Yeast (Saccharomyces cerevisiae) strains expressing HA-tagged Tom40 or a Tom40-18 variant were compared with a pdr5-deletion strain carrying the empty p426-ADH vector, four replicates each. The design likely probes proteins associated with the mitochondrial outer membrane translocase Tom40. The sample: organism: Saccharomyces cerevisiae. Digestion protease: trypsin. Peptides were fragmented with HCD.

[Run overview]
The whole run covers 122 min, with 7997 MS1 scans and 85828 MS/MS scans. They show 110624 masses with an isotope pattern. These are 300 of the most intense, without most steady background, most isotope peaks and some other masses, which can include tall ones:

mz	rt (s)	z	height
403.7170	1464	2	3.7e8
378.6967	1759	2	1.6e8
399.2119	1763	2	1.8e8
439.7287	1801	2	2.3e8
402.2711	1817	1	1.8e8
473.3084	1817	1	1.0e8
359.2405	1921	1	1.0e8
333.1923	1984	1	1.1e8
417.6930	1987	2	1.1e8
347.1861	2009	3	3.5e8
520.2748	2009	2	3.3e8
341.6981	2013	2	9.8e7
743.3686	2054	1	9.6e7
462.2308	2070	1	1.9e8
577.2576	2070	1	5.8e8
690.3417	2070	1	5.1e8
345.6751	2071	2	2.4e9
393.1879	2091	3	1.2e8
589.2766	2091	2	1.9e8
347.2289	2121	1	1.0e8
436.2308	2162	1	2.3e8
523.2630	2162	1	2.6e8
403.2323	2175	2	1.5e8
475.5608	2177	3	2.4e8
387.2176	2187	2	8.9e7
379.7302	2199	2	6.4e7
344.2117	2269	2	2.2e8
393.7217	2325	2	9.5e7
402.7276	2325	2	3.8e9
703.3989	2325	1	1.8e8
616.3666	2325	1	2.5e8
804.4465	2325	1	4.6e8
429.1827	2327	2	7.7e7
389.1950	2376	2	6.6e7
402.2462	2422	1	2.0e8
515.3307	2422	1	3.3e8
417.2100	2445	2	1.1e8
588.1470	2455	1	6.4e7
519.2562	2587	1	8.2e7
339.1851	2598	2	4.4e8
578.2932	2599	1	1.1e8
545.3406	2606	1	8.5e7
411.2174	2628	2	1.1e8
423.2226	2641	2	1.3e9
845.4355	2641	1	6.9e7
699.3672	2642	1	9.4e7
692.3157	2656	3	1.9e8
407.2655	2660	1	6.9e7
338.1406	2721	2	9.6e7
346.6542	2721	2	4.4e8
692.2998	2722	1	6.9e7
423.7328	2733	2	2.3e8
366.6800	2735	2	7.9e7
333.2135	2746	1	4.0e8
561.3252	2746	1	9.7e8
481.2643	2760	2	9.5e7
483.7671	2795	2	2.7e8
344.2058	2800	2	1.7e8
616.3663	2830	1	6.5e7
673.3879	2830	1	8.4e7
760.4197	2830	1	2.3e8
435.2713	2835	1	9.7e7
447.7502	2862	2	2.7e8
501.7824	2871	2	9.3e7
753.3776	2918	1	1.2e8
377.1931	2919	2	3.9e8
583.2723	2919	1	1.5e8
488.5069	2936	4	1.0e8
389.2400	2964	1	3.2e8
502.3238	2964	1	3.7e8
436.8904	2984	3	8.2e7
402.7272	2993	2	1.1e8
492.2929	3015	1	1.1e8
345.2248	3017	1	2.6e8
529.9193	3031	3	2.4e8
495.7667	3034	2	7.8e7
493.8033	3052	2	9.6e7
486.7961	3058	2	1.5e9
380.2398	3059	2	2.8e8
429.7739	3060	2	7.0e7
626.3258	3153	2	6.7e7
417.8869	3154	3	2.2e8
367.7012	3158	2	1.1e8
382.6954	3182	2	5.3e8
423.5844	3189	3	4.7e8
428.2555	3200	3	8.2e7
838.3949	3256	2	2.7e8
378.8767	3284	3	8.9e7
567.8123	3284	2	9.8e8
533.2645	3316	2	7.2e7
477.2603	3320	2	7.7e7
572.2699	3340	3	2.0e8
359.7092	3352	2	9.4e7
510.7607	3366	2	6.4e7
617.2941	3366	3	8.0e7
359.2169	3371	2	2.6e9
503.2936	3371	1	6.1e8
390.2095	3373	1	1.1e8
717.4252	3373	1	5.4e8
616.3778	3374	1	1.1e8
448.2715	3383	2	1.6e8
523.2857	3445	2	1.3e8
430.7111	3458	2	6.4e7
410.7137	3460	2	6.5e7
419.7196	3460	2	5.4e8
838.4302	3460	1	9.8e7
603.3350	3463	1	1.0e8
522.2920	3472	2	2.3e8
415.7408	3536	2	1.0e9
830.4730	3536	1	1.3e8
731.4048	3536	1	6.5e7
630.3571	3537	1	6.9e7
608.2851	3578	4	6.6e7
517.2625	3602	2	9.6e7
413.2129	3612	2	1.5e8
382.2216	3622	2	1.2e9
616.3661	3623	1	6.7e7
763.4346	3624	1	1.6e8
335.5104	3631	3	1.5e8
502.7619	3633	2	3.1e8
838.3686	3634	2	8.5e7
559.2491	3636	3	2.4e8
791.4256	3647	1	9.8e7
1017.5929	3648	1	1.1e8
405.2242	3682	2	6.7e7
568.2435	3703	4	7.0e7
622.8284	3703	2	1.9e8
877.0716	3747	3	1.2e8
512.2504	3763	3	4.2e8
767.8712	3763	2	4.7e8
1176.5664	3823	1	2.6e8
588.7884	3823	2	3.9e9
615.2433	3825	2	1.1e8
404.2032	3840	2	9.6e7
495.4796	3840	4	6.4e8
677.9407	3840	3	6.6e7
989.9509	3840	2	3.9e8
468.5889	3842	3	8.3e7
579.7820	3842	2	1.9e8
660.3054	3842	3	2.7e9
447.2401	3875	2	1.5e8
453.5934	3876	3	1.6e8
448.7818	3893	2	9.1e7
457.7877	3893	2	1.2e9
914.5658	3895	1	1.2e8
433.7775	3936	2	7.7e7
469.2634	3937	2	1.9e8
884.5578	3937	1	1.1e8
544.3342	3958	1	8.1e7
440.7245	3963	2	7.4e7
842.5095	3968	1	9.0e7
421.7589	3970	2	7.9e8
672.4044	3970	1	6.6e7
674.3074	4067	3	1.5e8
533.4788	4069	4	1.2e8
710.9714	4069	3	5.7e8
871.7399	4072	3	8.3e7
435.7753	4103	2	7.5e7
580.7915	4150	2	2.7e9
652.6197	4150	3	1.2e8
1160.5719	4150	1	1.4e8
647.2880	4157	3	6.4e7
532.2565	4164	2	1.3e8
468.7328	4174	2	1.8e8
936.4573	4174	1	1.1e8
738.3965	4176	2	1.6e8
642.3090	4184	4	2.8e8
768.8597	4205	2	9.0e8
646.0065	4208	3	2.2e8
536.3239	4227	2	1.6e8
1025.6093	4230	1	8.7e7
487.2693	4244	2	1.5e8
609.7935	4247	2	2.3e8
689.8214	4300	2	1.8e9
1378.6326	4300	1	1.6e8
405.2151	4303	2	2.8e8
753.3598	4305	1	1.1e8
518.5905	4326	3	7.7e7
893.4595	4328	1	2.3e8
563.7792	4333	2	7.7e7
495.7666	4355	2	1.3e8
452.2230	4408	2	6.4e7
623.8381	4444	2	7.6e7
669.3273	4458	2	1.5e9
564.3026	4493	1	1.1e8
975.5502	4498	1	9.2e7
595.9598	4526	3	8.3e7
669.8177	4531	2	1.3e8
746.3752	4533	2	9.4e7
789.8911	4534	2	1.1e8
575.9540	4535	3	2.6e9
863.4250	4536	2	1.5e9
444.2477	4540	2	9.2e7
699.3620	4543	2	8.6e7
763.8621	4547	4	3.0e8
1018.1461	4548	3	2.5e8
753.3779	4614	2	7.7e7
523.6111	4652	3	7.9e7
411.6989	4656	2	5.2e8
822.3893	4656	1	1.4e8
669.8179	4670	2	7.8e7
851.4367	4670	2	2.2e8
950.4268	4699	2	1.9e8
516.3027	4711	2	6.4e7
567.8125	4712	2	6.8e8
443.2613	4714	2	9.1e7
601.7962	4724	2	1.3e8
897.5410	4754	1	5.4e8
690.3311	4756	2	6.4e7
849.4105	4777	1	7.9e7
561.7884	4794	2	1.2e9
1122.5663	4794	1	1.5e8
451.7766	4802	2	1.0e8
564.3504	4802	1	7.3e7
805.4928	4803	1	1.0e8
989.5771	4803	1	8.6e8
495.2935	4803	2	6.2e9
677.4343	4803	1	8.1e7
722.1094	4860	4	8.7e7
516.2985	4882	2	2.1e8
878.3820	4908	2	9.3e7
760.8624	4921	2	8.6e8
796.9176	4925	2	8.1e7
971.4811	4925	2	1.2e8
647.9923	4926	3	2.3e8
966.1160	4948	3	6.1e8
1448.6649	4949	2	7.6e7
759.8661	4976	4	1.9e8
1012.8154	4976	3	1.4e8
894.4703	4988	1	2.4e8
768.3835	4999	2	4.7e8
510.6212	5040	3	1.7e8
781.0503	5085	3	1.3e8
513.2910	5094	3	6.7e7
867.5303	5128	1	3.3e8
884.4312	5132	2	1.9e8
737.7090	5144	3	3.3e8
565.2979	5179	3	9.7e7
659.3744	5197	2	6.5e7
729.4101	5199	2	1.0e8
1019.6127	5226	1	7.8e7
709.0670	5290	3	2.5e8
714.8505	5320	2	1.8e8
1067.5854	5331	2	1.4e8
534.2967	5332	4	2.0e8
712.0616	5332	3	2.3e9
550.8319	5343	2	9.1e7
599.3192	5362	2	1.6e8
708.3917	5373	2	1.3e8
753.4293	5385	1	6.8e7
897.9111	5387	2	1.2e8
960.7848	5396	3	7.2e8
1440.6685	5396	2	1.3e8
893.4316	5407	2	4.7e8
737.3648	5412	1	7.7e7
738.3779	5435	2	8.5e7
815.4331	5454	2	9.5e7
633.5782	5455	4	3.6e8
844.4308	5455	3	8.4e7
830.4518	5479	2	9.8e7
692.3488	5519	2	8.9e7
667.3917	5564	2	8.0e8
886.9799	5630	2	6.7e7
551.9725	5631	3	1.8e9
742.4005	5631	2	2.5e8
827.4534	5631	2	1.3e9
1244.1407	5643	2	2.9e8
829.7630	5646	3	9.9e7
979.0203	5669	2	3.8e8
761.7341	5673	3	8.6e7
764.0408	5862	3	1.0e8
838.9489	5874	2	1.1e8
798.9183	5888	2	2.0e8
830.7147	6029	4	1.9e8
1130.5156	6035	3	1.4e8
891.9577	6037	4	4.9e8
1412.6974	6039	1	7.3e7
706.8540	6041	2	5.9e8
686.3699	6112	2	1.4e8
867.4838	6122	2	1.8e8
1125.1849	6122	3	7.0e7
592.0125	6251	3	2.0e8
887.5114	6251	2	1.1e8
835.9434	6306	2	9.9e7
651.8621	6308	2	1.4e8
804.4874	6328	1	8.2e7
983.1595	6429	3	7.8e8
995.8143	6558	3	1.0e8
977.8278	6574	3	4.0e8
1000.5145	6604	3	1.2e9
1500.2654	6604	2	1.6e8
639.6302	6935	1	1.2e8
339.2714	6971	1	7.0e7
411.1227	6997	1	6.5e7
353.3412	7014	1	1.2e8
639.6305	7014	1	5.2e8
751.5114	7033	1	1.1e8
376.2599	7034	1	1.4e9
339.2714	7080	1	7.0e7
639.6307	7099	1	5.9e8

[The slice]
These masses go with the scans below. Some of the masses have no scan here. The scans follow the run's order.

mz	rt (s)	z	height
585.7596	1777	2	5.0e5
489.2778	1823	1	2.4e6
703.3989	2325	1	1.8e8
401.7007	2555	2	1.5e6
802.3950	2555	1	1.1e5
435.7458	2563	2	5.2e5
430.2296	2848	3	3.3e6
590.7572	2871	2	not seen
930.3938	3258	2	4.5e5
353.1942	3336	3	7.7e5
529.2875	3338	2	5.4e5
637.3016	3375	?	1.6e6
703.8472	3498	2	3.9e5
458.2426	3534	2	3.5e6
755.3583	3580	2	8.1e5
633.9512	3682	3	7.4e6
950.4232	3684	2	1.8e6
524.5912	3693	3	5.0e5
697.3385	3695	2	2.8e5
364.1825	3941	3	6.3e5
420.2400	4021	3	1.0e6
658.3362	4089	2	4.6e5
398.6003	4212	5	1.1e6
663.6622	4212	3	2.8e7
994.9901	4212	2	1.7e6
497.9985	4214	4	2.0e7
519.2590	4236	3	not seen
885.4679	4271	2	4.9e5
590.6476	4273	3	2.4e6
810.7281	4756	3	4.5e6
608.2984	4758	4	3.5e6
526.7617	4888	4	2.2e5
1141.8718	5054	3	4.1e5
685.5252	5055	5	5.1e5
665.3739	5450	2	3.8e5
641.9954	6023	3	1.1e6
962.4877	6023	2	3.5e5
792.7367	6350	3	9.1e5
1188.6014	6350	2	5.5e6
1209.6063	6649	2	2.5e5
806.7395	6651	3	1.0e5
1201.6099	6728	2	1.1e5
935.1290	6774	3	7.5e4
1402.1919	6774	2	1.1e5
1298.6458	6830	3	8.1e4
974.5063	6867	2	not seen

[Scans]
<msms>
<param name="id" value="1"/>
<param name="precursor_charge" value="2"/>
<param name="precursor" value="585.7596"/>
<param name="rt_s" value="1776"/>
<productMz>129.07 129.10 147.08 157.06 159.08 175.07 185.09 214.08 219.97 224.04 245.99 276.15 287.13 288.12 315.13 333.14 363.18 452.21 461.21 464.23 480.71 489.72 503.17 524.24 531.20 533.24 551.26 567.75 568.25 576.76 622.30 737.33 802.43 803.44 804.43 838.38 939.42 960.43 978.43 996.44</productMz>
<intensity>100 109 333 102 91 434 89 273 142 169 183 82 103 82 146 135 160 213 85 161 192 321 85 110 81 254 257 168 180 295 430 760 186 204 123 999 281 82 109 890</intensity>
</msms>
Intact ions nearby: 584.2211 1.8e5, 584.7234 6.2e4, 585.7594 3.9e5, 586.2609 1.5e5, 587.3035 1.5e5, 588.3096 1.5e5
What it could be:
  SSGTTDASTSEK (confidence 0.99)
Annotated peaks: 129.10 y(1)-H2O, 147.08 a(2), 157.06 b(2)-H2O, 159.08 GT internal, 175.07 b(2), 214.08 b(3)-H2O, 276.15 y(2), 288.12 TDA internal, 315.13 b(4)-H2O, 333.14 b(4), 363.18 y(3), 461.21 y(9)-H2O(2+), 464.23 y(4), 489.72 y(10)-H2O(2+), 531.20 b(6)-H2O, 533.24 y(11)-H2O(2+), 551.26 y(5), 576.76 parent-H2O(2+), 622.30 y(6), 737.33 y(7), 838.38 y(8), 939.42 y(9), 978.43 y(10)-H2O, 996.44 y(10)

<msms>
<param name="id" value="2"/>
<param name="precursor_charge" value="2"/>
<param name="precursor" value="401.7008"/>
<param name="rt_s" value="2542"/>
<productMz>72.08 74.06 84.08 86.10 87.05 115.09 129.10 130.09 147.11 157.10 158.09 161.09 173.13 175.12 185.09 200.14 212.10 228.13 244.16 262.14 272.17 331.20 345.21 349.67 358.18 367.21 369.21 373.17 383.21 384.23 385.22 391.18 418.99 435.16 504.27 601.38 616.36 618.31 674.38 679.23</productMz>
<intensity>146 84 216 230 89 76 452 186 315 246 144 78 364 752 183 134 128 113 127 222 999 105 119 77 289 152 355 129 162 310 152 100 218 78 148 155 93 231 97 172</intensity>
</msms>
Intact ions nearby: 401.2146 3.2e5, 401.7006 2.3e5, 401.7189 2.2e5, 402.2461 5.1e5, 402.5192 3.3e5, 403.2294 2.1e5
What it could be:
  SPNIEDK (confidence 0.99)
Annotated peaks: 84.08 immonium K-NH3, 86.10 immonium L/I, 87.05 immonium N, 129.10 y(1)-H2O, 130.09 y(1)-NH3, 147.11 y(1), 157.10 a(2), 185.09 b(2), 262.14 y(2), 349.67 y(6)-NH3(2+), 358.18 y(6)(2+), 373.17 y(3)-H2O, 391.18 y(3), 504.27 y(4), 618.31 y(5)

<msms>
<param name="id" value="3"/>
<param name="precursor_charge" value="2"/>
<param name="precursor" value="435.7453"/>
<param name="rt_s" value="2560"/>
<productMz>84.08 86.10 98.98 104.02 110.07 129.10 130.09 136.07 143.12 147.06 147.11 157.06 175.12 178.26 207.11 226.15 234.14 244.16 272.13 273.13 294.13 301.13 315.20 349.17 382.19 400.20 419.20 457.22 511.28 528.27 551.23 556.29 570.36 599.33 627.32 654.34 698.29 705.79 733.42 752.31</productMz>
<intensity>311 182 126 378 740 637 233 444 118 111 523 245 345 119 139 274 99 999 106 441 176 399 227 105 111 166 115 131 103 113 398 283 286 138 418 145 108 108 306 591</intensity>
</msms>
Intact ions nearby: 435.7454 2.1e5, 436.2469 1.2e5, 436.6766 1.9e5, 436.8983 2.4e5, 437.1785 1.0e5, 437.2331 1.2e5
What it could be:
  HYVGVAPK (confidence 0.99)
Annotated peaks: 84.08 immonium K-NH3, 110.07 immonium H, 129.10 y(1)-H2O, 130.09 y(1)-NH3, 136.07 immonium Y, 147.11 y(1), 226.15 y(2)-H2O, 244.16 y(2), 273.13 a(2), 301.13 b(2), 315.20 y(3), 382.19 b(3)-H2O, 400.20 b(3), 556.29 b(5), 570.36 y(6), 599.33 a(6), 627.32 b(6), 733.42 y(7)

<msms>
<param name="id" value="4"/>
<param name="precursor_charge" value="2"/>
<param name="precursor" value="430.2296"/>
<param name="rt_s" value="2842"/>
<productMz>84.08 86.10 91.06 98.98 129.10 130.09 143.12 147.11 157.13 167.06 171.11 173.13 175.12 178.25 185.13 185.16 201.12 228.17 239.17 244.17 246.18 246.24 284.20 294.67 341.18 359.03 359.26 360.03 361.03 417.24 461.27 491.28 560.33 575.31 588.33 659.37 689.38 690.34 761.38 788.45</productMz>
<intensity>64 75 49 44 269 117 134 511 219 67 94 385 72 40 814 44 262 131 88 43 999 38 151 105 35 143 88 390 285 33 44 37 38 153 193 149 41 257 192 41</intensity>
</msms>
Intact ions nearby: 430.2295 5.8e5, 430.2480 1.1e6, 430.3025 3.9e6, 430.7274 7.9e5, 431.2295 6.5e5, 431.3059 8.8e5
What it could be: unknown

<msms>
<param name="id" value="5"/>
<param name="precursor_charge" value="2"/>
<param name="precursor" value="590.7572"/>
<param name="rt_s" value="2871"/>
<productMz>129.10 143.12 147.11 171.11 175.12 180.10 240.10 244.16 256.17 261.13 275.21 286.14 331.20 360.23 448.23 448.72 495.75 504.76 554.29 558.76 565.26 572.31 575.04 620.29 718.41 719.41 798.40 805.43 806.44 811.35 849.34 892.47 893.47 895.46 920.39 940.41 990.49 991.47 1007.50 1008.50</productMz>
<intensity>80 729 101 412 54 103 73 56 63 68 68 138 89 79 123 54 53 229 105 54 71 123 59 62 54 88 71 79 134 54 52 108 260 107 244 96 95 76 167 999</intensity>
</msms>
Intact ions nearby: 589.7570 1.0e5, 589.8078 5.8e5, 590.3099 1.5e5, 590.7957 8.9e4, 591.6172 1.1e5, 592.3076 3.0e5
What it could be:
  IM[+15.9949]ANDGC[+71.0371]VDR (confidence 0.90)
Annotated peaks: 175.12 y(1), 261.13 b(2), 620.29 y(5), 849.34 y(7), 920.39 y(8)

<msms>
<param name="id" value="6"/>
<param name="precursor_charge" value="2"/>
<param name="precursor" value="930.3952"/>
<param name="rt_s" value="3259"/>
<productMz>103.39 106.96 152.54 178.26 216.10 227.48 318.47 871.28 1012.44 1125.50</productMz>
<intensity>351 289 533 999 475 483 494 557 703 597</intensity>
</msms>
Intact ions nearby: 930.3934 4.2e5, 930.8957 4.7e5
What it could be:
  TNTDTSDLC[+71.0371]STDETSAK (confidence 0.60)
Annotated peaks: 216.10 b(2), 1012.44 y(9), 1125.50 y(10)

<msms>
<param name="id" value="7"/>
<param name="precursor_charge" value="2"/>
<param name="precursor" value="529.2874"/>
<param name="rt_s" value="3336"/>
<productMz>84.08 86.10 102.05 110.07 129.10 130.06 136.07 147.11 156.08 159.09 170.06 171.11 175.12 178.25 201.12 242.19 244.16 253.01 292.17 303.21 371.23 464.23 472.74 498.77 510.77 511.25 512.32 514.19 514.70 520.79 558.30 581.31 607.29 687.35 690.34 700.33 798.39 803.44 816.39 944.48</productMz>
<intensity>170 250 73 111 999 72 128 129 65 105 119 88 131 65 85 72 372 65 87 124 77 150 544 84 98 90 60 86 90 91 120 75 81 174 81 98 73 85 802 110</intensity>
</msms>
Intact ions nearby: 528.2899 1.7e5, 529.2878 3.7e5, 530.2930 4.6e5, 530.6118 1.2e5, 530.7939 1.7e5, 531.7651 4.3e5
What it could be:
  IKEEWQPK (confidence 0.99)
Annotated peaks: 84.08 immonium K-NH3, 86.10 immonium L/I, 102.05 immonium E, 129.10 y(1)-H2O, 147.11 y(1), 159.09 immonium W, 242.19 b(2), 244.16 y(2), 371.23 b(3), 464.23 y(7)-NH3(2+), 472.74 y(7)(2+), 558.30 y(4), 687.35 y(5), 816.39 y(6), 944.48 y(7)

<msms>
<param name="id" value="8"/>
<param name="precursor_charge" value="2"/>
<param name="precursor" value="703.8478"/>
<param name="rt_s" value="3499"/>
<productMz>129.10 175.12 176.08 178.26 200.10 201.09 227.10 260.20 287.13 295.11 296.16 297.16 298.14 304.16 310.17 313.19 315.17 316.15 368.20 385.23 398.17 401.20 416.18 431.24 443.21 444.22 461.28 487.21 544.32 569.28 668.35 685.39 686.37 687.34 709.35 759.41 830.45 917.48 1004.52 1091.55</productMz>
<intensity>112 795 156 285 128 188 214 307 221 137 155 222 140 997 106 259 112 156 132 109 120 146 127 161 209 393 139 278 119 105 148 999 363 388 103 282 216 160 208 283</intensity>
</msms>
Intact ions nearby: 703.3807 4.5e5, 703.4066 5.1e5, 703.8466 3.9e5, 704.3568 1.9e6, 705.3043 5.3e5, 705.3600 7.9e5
What it could be:
  (+42.01)-TTASSSASQLQQR (confidence 0.99)
Annotated peaks: 175.12 y(1), 227.10 b(2)-H2O, 287.13 ASQ internal, 298.14 b(3)-H2O, 316.15 b(3), 431.24 y(3), 544.32 y(4), 759.41 y(6), 830.45 y(7), 917.48 y(8), 1004.52 y(9), 1091.55 y(10)

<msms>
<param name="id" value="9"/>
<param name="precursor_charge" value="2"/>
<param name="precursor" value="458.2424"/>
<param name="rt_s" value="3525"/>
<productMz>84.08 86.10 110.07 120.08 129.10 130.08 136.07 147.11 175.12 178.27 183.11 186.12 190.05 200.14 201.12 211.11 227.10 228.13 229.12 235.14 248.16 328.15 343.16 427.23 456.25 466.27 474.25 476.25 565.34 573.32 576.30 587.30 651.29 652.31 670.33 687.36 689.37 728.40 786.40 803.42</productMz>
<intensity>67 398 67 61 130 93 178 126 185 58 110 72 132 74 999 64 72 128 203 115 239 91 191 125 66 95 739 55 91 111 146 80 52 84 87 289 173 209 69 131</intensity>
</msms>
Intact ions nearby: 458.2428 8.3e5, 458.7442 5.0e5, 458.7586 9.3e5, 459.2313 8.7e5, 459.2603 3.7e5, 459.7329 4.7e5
What it could be:
  DLNVPETK (confidence 0.99)
Annotated peaks: 84.08 immonium K-NH3, 86.10 immonium L/I, 129.10 y(1)-H2O, 130.08 y(1)-NH3, 147.11 y(1), 201.12 a(2), 211.11 b(2)-H2O, 227.10 PE internal, 228.13 LN internal, 229.12 b(2), 248.16 y(2), 328.15 PET internal, 343.16 b(3), 456.25 y(4)-H2O, 474.25 y(4), 573.32 y(5), 651.29 b(6)-NH3, 670.33 y(6)-NH3, 687.36 y(6)

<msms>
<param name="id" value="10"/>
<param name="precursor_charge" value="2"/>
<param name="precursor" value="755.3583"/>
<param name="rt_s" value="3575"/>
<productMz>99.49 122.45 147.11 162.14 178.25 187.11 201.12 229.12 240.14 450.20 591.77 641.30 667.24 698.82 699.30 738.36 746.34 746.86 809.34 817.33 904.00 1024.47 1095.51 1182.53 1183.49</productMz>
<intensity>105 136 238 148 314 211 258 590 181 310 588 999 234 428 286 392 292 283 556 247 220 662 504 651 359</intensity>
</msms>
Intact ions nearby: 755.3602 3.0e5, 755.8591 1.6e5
What it could be:
  LDVSASKTEEC[+71.0371]EK (confidence 0.90)
Annotated peaks: 147.11 y(1), 187.11 VS internal, 201.12 a(2), 229.12 b(2), 450.20 y(3), 591.77 y(10)(2+), 641.30 y(11)(2+), 698.82 y(12)(2+), 746.86 parent-NH3(2+), 809.34 y(6), 1024.47 y(8), 1095.51 y(9), 1182.53 y(10)

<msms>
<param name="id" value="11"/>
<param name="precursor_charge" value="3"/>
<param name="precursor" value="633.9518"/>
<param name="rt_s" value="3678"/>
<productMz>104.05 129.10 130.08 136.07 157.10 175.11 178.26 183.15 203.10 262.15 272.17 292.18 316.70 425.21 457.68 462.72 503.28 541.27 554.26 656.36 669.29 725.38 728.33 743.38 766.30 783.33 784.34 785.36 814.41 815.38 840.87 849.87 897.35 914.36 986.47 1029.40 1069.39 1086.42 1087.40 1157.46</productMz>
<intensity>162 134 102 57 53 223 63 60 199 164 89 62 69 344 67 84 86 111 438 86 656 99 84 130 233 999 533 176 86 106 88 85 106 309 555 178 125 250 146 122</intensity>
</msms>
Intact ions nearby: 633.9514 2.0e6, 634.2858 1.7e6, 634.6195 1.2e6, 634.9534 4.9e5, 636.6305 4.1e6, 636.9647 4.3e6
What it could be:
  TTDKPLSAGDMNDEYSR (confidence 0.99)
Annotated peaks: 104.05 immonium M, 136.07 immonium Y, 175.11 a(2), 203.10 b(2), 262.15 y(2), 425.21 y(3), 457.68 y(7)(2+), 554.26 y(4), 656.36 b(6), 669.29 y(5), 725.38 b(7)-H2O, 743.38 b(7), 766.30 y(6)-NH3, 783.33 y(6), 840.87 y(15)-NH3(2+), 897.35 y(7)-NH3, 914.36 y(7), 986.47 b(10), 1029.40 y(8), 1069.39 y(9)-NH3, 1086.42 y(9), 1157.46 y(10)

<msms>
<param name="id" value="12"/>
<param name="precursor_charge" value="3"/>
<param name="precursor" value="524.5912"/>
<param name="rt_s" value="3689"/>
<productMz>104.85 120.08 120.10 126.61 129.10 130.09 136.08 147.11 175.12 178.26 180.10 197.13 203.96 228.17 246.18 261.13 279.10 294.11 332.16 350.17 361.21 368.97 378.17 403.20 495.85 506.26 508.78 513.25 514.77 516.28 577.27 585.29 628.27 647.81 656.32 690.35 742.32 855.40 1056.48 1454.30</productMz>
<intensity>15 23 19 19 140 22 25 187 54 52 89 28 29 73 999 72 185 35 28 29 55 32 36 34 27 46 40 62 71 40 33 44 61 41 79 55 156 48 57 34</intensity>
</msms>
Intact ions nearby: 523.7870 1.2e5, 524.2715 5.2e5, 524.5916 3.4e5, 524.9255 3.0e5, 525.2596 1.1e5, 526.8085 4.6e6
What it could be:
  IM(+15.99)AALSNLNDSNHR (confidence 0.99)
Annotated peaks: 175.12 y(1), 197.13 b(2)-CH4SO, 261.13 b(2), 332.16 b(3), 403.20 b(4), 513.25 y(4), 516.28 b(5), 585.29 y(10)(2+), 628.27 y(5), 647.81 y(12)-NH3(2+), 656.32 y(12)(2+), 742.32 y(6), 855.40 y(7), 1056.48 y(9)

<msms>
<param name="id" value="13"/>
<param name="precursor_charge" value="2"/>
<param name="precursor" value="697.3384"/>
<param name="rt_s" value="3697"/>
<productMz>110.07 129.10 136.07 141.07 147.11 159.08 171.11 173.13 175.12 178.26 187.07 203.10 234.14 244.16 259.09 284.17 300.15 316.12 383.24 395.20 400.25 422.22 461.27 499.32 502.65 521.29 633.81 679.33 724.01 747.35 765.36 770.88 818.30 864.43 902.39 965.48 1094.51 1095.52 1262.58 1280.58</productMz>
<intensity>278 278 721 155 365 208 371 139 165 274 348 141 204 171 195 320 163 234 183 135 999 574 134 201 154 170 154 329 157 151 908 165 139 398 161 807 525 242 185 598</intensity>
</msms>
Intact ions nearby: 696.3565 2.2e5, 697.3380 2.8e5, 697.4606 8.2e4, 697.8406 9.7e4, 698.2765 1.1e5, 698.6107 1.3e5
What it could be:
  IGEETVDEVSTSK (confidence 0.99)
Annotated peaks: 129.10 y(1)-H2O, 147.11 y(1), 159.08 GE-CO internal, 171.11 b(2), 187.07 GE internal, 234.14 y(2), 259.09 EE internal, 300.15 b(3), 316.12 GEE internal, 422.22 y(4), 521.29 y(5), 747.35 y(7)-H2O, 765.36 y(7), 864.43 y(8), 965.48 y(9), 1262.58 y(12)-H2O, 1280.58 y(12)

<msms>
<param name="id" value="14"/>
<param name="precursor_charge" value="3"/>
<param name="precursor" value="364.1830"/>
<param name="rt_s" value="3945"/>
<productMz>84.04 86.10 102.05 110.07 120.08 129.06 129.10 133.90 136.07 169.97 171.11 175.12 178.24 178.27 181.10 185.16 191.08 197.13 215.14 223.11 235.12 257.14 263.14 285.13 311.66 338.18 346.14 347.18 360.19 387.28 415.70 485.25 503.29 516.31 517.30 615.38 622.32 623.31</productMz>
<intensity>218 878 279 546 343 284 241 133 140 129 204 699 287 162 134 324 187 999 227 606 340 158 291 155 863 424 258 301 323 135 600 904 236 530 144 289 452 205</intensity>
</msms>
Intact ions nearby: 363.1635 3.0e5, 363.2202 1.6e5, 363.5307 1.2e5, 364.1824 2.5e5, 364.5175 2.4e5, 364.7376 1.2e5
What it could be:
  EIEPHFYR (confidence 0.98)
Annotated peaks: 84.04 immonium E-H2O, 86.10 immonium L/I, 102.05 a(1), 110.07 immonium H, 120.08 immonium F, 136.07 immonium Y, 175.12 y(1), 215.14 a(2), 235.12 PH internal, 311.66 y(4)(2+), 338.18 y(2), 360.19 y(5)(2+), 415.70 y(6)-H2O(2+), 485.25 y(3), 622.32 y(4)

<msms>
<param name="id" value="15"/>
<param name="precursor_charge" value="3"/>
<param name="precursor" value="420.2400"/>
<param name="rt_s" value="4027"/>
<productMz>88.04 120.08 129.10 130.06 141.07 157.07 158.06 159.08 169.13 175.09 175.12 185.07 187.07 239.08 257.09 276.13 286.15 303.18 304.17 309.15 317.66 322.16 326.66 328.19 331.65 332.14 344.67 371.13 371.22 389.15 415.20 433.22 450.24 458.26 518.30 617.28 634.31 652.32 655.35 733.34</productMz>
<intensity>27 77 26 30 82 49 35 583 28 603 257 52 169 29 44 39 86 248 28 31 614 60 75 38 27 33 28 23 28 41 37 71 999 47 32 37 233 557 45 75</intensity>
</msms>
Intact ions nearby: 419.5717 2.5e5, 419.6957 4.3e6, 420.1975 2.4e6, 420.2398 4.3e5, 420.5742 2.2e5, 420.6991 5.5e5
What it could be:
  FPVFIHSQKR (confidence 0.90)
Annotated peaks: 120.08 immonium F, 175.12 y(1), 328.19 y(5)(2+), 458.26 y(7)(2+), 518.30 y(4), 655.35 y(5)

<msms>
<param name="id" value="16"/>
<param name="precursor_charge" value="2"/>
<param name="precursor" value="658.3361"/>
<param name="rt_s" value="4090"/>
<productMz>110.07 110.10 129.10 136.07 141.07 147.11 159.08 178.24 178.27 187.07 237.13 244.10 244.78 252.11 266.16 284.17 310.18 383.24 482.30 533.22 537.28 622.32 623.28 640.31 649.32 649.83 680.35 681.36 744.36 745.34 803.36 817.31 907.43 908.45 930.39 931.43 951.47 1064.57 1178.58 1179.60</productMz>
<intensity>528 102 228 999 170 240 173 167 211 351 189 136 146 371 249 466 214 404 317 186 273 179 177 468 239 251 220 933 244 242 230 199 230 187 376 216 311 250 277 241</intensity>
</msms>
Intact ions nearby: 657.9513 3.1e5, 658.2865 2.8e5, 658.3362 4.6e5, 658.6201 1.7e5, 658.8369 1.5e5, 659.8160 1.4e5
What it could be:
  HNIEELGNVYK (confidence 0.99)
Annotated peaks: 110.07 immonium H, 129.10 y(1)-H2O, 136.07 immonium Y, 147.11 y(1), 252.11 b(2), 310.18 y(2), 623.28 b(5), 649.83 parent-NH3(2+), 907.43 b(8), 951.47 y(8), 1064.57 y(9)

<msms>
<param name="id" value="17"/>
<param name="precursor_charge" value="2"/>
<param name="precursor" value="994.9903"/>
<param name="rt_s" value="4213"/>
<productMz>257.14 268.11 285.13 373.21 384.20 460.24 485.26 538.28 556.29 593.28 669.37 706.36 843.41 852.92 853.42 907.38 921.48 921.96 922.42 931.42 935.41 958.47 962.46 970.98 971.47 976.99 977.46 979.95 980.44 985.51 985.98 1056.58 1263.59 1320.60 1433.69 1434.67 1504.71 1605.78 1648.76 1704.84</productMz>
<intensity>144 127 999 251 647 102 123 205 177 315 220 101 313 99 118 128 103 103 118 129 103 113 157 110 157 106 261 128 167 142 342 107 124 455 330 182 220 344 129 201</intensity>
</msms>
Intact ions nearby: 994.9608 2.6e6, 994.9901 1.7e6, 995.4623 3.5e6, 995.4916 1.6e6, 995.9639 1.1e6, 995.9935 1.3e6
What it could be:
  FHVTALGGTFDHIHDGHK (confidence 0.99)
Annotated peaks: 257.14 a(2), 285.13 b(2), 384.20 b(3), 485.26 b(4), 538.28 b(5)-H2O, 556.29 b(5), 593.28 y(5), 669.37 b(6), 706.36 y(6), 843.41 y(7), 852.92 y(16)(2+), 853.42 b(16)(2+), 958.47 y(8), 985.98 parent-H2O(2+), 1263.59 y(11), 1320.60 y(12), 1433.69 y(13), 1504.71 y(14), 1605.78 y(15), 1648.76 b(15), 1704.84 y(16)

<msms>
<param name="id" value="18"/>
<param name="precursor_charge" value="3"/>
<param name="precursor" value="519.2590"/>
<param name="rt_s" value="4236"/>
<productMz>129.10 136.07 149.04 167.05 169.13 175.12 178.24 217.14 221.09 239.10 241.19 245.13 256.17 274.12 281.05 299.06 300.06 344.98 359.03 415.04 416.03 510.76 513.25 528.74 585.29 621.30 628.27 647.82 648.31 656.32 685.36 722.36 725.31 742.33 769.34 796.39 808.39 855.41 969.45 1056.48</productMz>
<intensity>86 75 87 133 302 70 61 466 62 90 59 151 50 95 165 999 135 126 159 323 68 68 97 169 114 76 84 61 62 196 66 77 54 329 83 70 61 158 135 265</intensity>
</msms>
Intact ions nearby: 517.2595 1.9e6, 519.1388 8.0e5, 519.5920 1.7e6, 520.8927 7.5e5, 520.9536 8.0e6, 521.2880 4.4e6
Relative to scan 12, the neutral mass is about 16.00 Da lighter. Shared peaks include scan 12's y(1), y(4), y(5), y(6), y(7), y(9), y(10)(2+) and y(12)(2+). Shifted by that mass: scan 12's b(2) to 245.13.
What it could be:
  IMAALSNLNDSNHR (confidence 0.99)
Annotated peaks: 175.12 y(1), 217.14 a(2), 245.13 b(2), 256.17 AAL internal, 274.12 MAA internal, 513.25 y(4), 528.74 y(9)(2+), 585.29 y(10)(2+), 628.27 y(5), 647.82 y(12)-NH3(2+), 656.32 y(12)(2+), 725.31 y(6)-NH3, 742.33 y(6), 855.41 y(7), 969.45 y(8), 1056.48 y(9)

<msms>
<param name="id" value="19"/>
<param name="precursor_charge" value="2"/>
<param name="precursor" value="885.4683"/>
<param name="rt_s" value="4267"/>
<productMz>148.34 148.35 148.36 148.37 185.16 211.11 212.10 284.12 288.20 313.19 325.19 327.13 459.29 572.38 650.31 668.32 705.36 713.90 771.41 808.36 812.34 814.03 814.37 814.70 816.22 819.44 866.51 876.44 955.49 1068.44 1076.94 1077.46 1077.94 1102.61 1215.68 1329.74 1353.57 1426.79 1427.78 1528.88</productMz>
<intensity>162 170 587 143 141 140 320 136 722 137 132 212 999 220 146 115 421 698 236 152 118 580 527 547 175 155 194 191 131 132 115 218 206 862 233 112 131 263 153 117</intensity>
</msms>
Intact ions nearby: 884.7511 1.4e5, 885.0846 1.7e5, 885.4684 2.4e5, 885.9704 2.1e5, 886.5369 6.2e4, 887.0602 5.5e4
What it could be:
  EVDPNISESNILPSKK (confidence 0.90)
Annotated peaks: 211.11 b(2)-H2O, 313.19 PSK internal, 325.19 PNI internal, 327.13 DPN internal, 459.29 y(4), 572.38 y(5), 650.31 b(6)-H2O, 668.32 b(6), 713.90 y(13)(2+), 771.41 y(14)(2+), 1068.44 b(10)-NH3, 1102.61 y(10), 1329.74 y(12), 1426.79 y(13)

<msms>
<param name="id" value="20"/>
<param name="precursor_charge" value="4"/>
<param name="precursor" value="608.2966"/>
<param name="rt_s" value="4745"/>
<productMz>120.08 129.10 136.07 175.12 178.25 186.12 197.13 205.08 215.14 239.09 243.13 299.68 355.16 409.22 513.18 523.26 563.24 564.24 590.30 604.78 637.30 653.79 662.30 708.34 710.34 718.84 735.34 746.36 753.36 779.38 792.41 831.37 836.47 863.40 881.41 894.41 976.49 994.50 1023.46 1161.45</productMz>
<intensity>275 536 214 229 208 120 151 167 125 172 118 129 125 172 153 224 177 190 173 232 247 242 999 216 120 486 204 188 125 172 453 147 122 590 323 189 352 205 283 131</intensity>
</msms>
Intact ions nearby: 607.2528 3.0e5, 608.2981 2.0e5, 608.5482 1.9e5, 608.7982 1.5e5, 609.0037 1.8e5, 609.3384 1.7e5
What it could be:
  ELFHPEQLIN(+0.98)GKEDAANNYAR (confidence 0.90)
Annotated peaks: 120.08 immonium F, 136.07 immonium Y, 175.12 y(1), 186.12 GK internal, 215.14 a(2), 243.13 b(2), 355.16 PEQ internal, 409.22 y(3), 523.26 y(4), 604.78 y(11)(2+), 637.30 y(5), 653.79 y(12)-NH3(2+), 662.30 y(12)(2+), 708.34 y(6), 718.84 y(13)(2+), 735.34 b(6)-H2O, 753.36 b(6), 779.38 y(7), 863.40 b(7)-H2O, 881.41 b(7), 894.41 y(8), 976.49 b(8)-H2O, 994.50 b(8), 1023.46 y(9)

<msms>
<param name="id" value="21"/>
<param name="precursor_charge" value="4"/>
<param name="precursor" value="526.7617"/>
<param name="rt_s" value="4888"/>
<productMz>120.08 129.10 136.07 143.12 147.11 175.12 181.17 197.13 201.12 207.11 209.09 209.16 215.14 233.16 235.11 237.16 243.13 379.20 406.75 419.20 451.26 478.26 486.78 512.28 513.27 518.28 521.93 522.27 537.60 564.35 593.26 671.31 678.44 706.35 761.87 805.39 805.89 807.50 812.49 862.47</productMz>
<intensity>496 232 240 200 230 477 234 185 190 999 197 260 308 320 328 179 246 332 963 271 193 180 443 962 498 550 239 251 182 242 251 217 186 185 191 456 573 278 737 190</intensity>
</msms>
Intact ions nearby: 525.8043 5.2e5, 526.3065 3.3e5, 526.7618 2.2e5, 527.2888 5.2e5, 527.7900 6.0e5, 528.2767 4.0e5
What it could be:
  SFFLSSDVAHAVHPNYANK (confidence 0.90)
Annotated peaks: 120.08 immonium F, 129.10 y(1)-H2O, 136.07 immonium Y, 147.11 y(1), 207.11 a(2), 235.11 b(2), 706.35 y(6), 761.87 y(14)(2+), 805.39 b(15)(2+), 805.89 b(15)(2+) M+1

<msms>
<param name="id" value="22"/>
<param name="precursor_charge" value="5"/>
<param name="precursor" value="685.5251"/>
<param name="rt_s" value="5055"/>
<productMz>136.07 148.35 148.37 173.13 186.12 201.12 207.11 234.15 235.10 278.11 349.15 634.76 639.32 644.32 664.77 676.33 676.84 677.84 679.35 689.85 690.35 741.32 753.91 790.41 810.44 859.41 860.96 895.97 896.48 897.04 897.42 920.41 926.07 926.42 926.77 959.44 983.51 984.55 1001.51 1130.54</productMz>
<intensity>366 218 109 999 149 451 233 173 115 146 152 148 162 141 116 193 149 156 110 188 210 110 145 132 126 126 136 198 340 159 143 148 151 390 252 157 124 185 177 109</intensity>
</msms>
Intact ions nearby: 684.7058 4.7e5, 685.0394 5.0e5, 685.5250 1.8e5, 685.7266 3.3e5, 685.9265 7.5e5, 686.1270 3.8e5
What it could be:
  SLAYNVSNDYSHHDIESITFEETSHTIVSK (confidence 0.60)
Annotated peaks: 136.07 immonium Y, 173.13 a(2), 201.12 b(2), 234.15 y(2), 349.15 AYN internal, 639.32 y(11)(2+), 689.85 y(12)(2+), 690.35 y(12)(2+) M+1, 983.51 y(9)-H2O, 1001.51 y(9)

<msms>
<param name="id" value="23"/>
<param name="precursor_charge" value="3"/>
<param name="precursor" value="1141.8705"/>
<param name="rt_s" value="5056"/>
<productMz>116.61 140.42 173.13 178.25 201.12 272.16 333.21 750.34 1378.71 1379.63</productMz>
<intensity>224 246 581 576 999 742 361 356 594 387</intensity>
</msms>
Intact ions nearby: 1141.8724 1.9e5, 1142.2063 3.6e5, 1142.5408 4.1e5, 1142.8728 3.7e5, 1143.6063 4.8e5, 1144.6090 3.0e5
What it could be:
  SLAYNVSNDYSHHDIESITFEETSHTIVSK (confidence 0.60)
Annotated peaks: 173.13 a(2), 201.12 b(2), 272.16 b(3), 333.21 y(3), 1378.71 y(12), 1379.63 y(24)-H2O(2+)

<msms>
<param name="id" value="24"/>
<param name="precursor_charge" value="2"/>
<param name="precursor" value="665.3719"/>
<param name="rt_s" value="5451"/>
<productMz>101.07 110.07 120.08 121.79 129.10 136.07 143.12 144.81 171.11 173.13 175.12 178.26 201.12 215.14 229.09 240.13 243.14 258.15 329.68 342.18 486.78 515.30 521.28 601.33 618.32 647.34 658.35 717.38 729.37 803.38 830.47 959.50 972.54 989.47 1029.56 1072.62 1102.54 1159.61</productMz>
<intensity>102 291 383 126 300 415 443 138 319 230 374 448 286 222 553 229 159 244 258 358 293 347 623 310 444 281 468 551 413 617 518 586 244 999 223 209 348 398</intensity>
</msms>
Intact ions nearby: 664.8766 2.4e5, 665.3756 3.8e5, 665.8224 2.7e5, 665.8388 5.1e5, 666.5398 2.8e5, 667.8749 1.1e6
What it could be:
  AVSLEIVNITDR (confidence 0.99)
Annotated peaks: 143.12 a(2), 171.11 b(2), 175.12 y(1), 240.13 b(3)-H2O, 258.15 b(3), 618.32 y(5), 717.38 y(6), 830.47 y(7), 959.50 y(8), 1072.62 y(9)

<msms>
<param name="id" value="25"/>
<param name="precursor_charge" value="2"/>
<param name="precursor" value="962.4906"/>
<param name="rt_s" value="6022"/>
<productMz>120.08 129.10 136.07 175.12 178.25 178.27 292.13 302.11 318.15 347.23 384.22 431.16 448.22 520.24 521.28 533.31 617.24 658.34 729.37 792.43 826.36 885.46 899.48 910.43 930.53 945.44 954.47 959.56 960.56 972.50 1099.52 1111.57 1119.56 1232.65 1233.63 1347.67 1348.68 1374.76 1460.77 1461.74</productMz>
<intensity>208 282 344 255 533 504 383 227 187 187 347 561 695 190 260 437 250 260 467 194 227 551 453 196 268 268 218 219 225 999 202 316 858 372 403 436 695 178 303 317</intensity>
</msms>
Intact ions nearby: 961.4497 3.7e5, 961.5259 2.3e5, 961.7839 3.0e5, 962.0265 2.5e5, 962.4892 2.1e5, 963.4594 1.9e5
What it could be:
  ATYQLDLFSGVAHGFAAR (confidence 0.99)
Annotated peaks: 120.08 immonium F, 136.07 immonium Y, 175.12 y(1), 292.13 FSG internal, 318.15 b(3)-H2O, 521.28 y(5), 658.34 y(6), 729.37 y(7), 885.46 y(9), 972.50 y(10), 1119.56 y(11), 1232.65 y(12), 1347.67 y(13), 1348.68 y(13) M+1, 1460.77 y(14)

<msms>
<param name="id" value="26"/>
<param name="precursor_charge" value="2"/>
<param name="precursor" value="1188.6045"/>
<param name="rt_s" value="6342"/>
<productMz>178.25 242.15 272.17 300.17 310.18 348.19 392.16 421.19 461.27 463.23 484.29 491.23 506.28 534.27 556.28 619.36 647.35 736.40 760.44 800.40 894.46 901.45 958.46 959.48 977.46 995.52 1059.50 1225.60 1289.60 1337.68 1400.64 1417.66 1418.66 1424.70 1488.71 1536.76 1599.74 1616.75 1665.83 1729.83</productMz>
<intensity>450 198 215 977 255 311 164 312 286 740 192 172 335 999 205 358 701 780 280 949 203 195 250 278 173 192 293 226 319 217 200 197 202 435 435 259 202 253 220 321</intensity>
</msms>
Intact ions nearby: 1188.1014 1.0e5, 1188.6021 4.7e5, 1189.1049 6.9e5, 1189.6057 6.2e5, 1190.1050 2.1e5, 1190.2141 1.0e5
What it could be:
  LWYAILQAQTETGTPFM(+15.99)VYK (confidence 0.99)
Annotated peaks: 242.15 LQ internal, 272.17 a(2), 300.17 b(2), 310.18 y(2), 348.19 YAI internal, 392.16 PFM(+15.99) internal, 421.19 WYA internal, 461.27 YAIL internal, 463.23 b(3), 491.23 PFM(+15.99)V internal, 506.28 a(4), 534.27 b(4), 556.28 y(4), 619.36 a(5), 647.35 b(5), 736.40 y(6)-CH4SO, 760.44 b(6), 800.40 y(6), 901.45 y(7), 958.46 y(8), 1059.50 y(9), 1225.60 y(11)-CH4SO, 1289.60 y(11), 1400.64 y(12)-NH3, 1417.66 y(12), 1418.66 y(12) M+1, 1424.70 y(13)-CH4SO, 1488.71 y(13), 1599.74 y(14)-NH3, 1616.75 y(14), 1665.83 y(15)-CH4SO, 1729.83 y(15)

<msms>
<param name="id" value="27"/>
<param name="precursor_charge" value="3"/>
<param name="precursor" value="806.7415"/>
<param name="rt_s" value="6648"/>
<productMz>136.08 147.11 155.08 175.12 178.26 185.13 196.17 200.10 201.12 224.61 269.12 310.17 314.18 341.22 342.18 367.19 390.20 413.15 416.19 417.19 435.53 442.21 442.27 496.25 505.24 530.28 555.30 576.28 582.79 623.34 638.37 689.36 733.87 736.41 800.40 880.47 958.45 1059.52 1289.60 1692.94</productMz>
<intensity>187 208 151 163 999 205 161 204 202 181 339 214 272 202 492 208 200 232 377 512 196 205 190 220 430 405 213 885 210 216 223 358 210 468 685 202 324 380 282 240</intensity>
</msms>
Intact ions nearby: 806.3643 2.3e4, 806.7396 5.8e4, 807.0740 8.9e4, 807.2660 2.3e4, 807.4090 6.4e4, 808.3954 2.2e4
Against scan 26, this peptide measures about 42.01 Da heavier. Shared peaks include scan 26's y(2), y(6), y(9) and y(11). Shifted by that mass: scan 26's b(2) to 342.18, b(3) to 505.24, b(4) to 576.28, b(5) to 689.36.
What it could be:
  (+42.01)-LWYAILQAQTETGTPFM(+15.99)VYK (confidence 0.90)
Annotated peaks: 136.08 immonium Y, 147.11 y(1), 310.17 y(2), 314.18 a(2), 342.18 b(2), 505.24 b(3), 576.28 b(4), 689.36 b(5), 736.41 y(6)-CH4SO, 800.40 y(6), 1059.52 y(9), 1289.60 y(11)

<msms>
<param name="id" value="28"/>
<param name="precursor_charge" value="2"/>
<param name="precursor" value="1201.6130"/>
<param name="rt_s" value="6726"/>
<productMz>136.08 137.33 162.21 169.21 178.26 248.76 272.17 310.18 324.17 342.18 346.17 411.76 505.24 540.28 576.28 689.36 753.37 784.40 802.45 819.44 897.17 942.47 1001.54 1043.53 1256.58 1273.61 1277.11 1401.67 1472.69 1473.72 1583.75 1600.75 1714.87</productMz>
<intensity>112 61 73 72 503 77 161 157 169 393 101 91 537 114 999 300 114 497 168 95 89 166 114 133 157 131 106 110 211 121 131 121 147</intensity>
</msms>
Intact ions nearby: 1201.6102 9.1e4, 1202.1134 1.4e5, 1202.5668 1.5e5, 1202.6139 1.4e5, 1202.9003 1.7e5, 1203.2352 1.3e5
Relative to scan 27, this peptide measures about 15.99 Da lighter. Recurring here: scan 27's b(2), b(3), b(4), b(5) and y(2). Moved by the same mass: scan 27's y(6) to 784.40, y(9) to 1043.53, y(11) to 1273.61.
What it could be:
  (+42.01)-LWYAILQAQTETGTPFMVYK (confidence 0.90)
Annotated peaks: 136.08 immonium Y, 310.18 y(2), 324.17 b(2)-H2O, 342.18 b(2), 346.17 TPF internal, 505.24 b(3), 540.28 y(4), 576.28 b(4), 689.36 b(5), 784.40 y(6), 802.45 b(6), 942.47 y(8), 1001.54 b(8), 1043.53 y(9), 1256.58 y(11)-NH3, 1273.61 y(11), 1401.67 y(12), 1472.69 y(13), 1583.75 y(14)-NH3, 1600.75 y(14)

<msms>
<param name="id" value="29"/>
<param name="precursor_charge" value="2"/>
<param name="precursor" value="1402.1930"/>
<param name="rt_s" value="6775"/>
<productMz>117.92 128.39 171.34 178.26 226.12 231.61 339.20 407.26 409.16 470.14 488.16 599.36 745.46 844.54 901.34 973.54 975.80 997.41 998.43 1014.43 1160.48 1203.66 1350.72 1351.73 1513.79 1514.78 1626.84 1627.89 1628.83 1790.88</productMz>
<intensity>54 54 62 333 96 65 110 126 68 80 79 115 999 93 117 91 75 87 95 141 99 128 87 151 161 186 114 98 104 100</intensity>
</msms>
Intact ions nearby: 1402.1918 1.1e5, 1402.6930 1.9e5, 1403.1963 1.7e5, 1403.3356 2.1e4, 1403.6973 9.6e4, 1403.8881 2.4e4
What it could be:
  IDDEQADNLYLYFTEEVPQIFLK (confidence 0.90)
Annotated peaks: 226.12 PQ internal, 339.20 PQI internal, 407.26 y(3), 488.16 DDEQ internal, 599.36 PQIFL internal, 745.46 y(6), 844.54 y(7), 901.34 b(8), 997.41 b(9)-NH3, 1014.43 b(9), 1160.48 b(10)-NH3, 1203.66 y(10), 1350.72 y(11), 1513.79 y(12), 1514.78 y(12) M+1

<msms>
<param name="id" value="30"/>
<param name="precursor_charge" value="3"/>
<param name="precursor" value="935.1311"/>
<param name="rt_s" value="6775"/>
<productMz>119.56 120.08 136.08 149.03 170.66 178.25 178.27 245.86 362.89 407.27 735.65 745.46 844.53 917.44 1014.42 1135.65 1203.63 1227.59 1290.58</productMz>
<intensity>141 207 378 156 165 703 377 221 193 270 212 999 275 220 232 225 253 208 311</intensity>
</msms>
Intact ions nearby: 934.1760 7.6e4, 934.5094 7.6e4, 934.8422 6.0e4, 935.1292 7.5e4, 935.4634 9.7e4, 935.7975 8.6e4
Same neutral mass as scan 29, in a different charge state and at about the same time. The peaks in common include scan 29's b(9), y(3), y(6) and y(7).
What it could be:
  IDDEQADNLYLYFTEEVPQIFLK (confidence 0.60)
Annotated peaks: 120.08 immonium F, 136.08 immonium Y, 407.27 y(3), 745.46 y(6), 844.53 y(7), 1014.42 b(9), 1290.58 b(11)

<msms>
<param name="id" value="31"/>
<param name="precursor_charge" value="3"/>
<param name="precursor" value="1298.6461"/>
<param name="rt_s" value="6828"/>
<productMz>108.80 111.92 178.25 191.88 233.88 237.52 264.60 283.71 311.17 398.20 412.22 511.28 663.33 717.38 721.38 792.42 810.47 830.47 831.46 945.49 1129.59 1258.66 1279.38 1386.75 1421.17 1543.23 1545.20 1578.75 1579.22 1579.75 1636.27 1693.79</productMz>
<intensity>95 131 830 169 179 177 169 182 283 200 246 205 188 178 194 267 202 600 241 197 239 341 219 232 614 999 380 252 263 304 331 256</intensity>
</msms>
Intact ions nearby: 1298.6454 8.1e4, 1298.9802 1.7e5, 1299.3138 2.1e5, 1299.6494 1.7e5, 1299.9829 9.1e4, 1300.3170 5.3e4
What it could be:
  LSNPVLNAPFPEEYFEGLTEEMKEALDLSIENVR (confidence 0.90)
Annotated peaks: 398.20 SNPV internal, 412.22 b(4), 511.28 b(5), 717.38 y(6), 721.38 b(7)-NH3, 792.42 b(8)-NH3, 830.47 y(7), 945.49 y(8), 1258.66 y(11), 1386.75 y(12), 1421.17 y(24)(2+), 1543.23 y(26)(2+), 1578.75 y(27)(2+)

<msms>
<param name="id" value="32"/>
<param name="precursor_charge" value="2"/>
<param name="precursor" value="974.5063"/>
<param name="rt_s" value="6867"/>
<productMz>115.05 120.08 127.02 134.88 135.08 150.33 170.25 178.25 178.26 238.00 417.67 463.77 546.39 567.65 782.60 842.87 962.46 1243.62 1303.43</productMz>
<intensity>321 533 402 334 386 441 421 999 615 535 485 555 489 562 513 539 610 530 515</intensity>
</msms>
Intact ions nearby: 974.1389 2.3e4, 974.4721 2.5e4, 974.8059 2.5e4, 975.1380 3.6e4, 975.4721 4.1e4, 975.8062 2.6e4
What it could be:
  NLKESMAVLEKQDISDK (confidence 0.35)
Annotated peaks: 962.46 y(8)

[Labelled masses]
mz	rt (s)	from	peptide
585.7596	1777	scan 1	SSGTTDASTSEK
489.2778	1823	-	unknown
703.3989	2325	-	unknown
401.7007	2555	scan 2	SPNIEDK
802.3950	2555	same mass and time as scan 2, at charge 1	SPNIEDK
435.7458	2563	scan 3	HYVGVAPK
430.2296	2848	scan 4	unknown
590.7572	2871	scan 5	IM[+15.9949]ANDGC[+71.0371]VDR
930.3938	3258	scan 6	TNTDTSDLC[+71.0371]STDETSAK (uncertain)
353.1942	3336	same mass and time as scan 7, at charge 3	IKEEWQPK
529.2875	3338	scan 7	IKEEWQPK
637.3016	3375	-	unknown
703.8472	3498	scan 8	(+42.01)-TTASSSASQLQQR
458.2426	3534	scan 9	DLNVPETK
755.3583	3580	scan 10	LDVSASKTEEC[+71.0371]EK
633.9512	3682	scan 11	TTDKPLSAGDMNDEYSR
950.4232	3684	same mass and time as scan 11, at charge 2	TTDKPLSAGDMNDEYSR
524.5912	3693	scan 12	IM(+15.99)AALSNLNDSNHR
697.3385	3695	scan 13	IGEETVDEVSTSK
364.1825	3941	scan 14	EIEPHFYR
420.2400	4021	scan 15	FPVFIHSQKR
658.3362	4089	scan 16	HNIEELGNVYK
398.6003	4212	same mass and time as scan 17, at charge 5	FHVTALGGTFDHIHDGHK
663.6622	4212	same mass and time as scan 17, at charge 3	FHVTALGGTFDHIHDGHK
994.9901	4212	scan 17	FHVTALGGTFDHIHDGHK
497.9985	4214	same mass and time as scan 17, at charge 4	FHVTALGGTFDHIHDGHK
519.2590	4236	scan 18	IMAALSNLNDSNHR
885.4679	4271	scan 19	EVDPNISESNILPSKK
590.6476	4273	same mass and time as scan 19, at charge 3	EVDPNISESNILPSKK
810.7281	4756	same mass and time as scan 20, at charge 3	ELFHPEQLIN(+0.98)GKEDAANNYAR
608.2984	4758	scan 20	ELFHPEQLIN(+0.98)GKEDAANNYAR
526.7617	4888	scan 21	SFFLSSDVAHAVHPNYANK
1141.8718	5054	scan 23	SLAYNVSNDYSHHDIESITFEETSHTIVSK (uncertain)
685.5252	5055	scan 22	SLAYNVSNDYSHHDIESITFEETSHTIVSK (uncertain)
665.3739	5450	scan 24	AVSLEIVNITDR
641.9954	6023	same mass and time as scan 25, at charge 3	ATYQLDLFSGVAHGFAAR
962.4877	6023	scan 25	ATYQLDLFSGVAHGFAAR
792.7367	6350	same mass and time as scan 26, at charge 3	LWYAILQAQTETGTPFM(+15.99)VYK
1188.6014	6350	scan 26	LWYAILQAQTETGTPFM(+15.99)VYK
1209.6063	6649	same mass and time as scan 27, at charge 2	(+42.01)-LWYAILQAQTETGTPFM(+15.99)VYK
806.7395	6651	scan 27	(+42.01)-LWYAILQAQTETGTPFM(+15.99)VYK
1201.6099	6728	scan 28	(+42.01)-LWYAILQAQTETGTPFMVYK
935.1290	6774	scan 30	IDDEQADNLYLYFTEEVPQIFLK (uncertain)
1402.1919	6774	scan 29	IDDEQADNLYLYFTEEVPQIFLK
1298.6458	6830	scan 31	LSNPVLNAPFPEEYFEGLTEEMKEALDLSIENVR
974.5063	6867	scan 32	NLKESMAVLEKQDISDK (only a guess)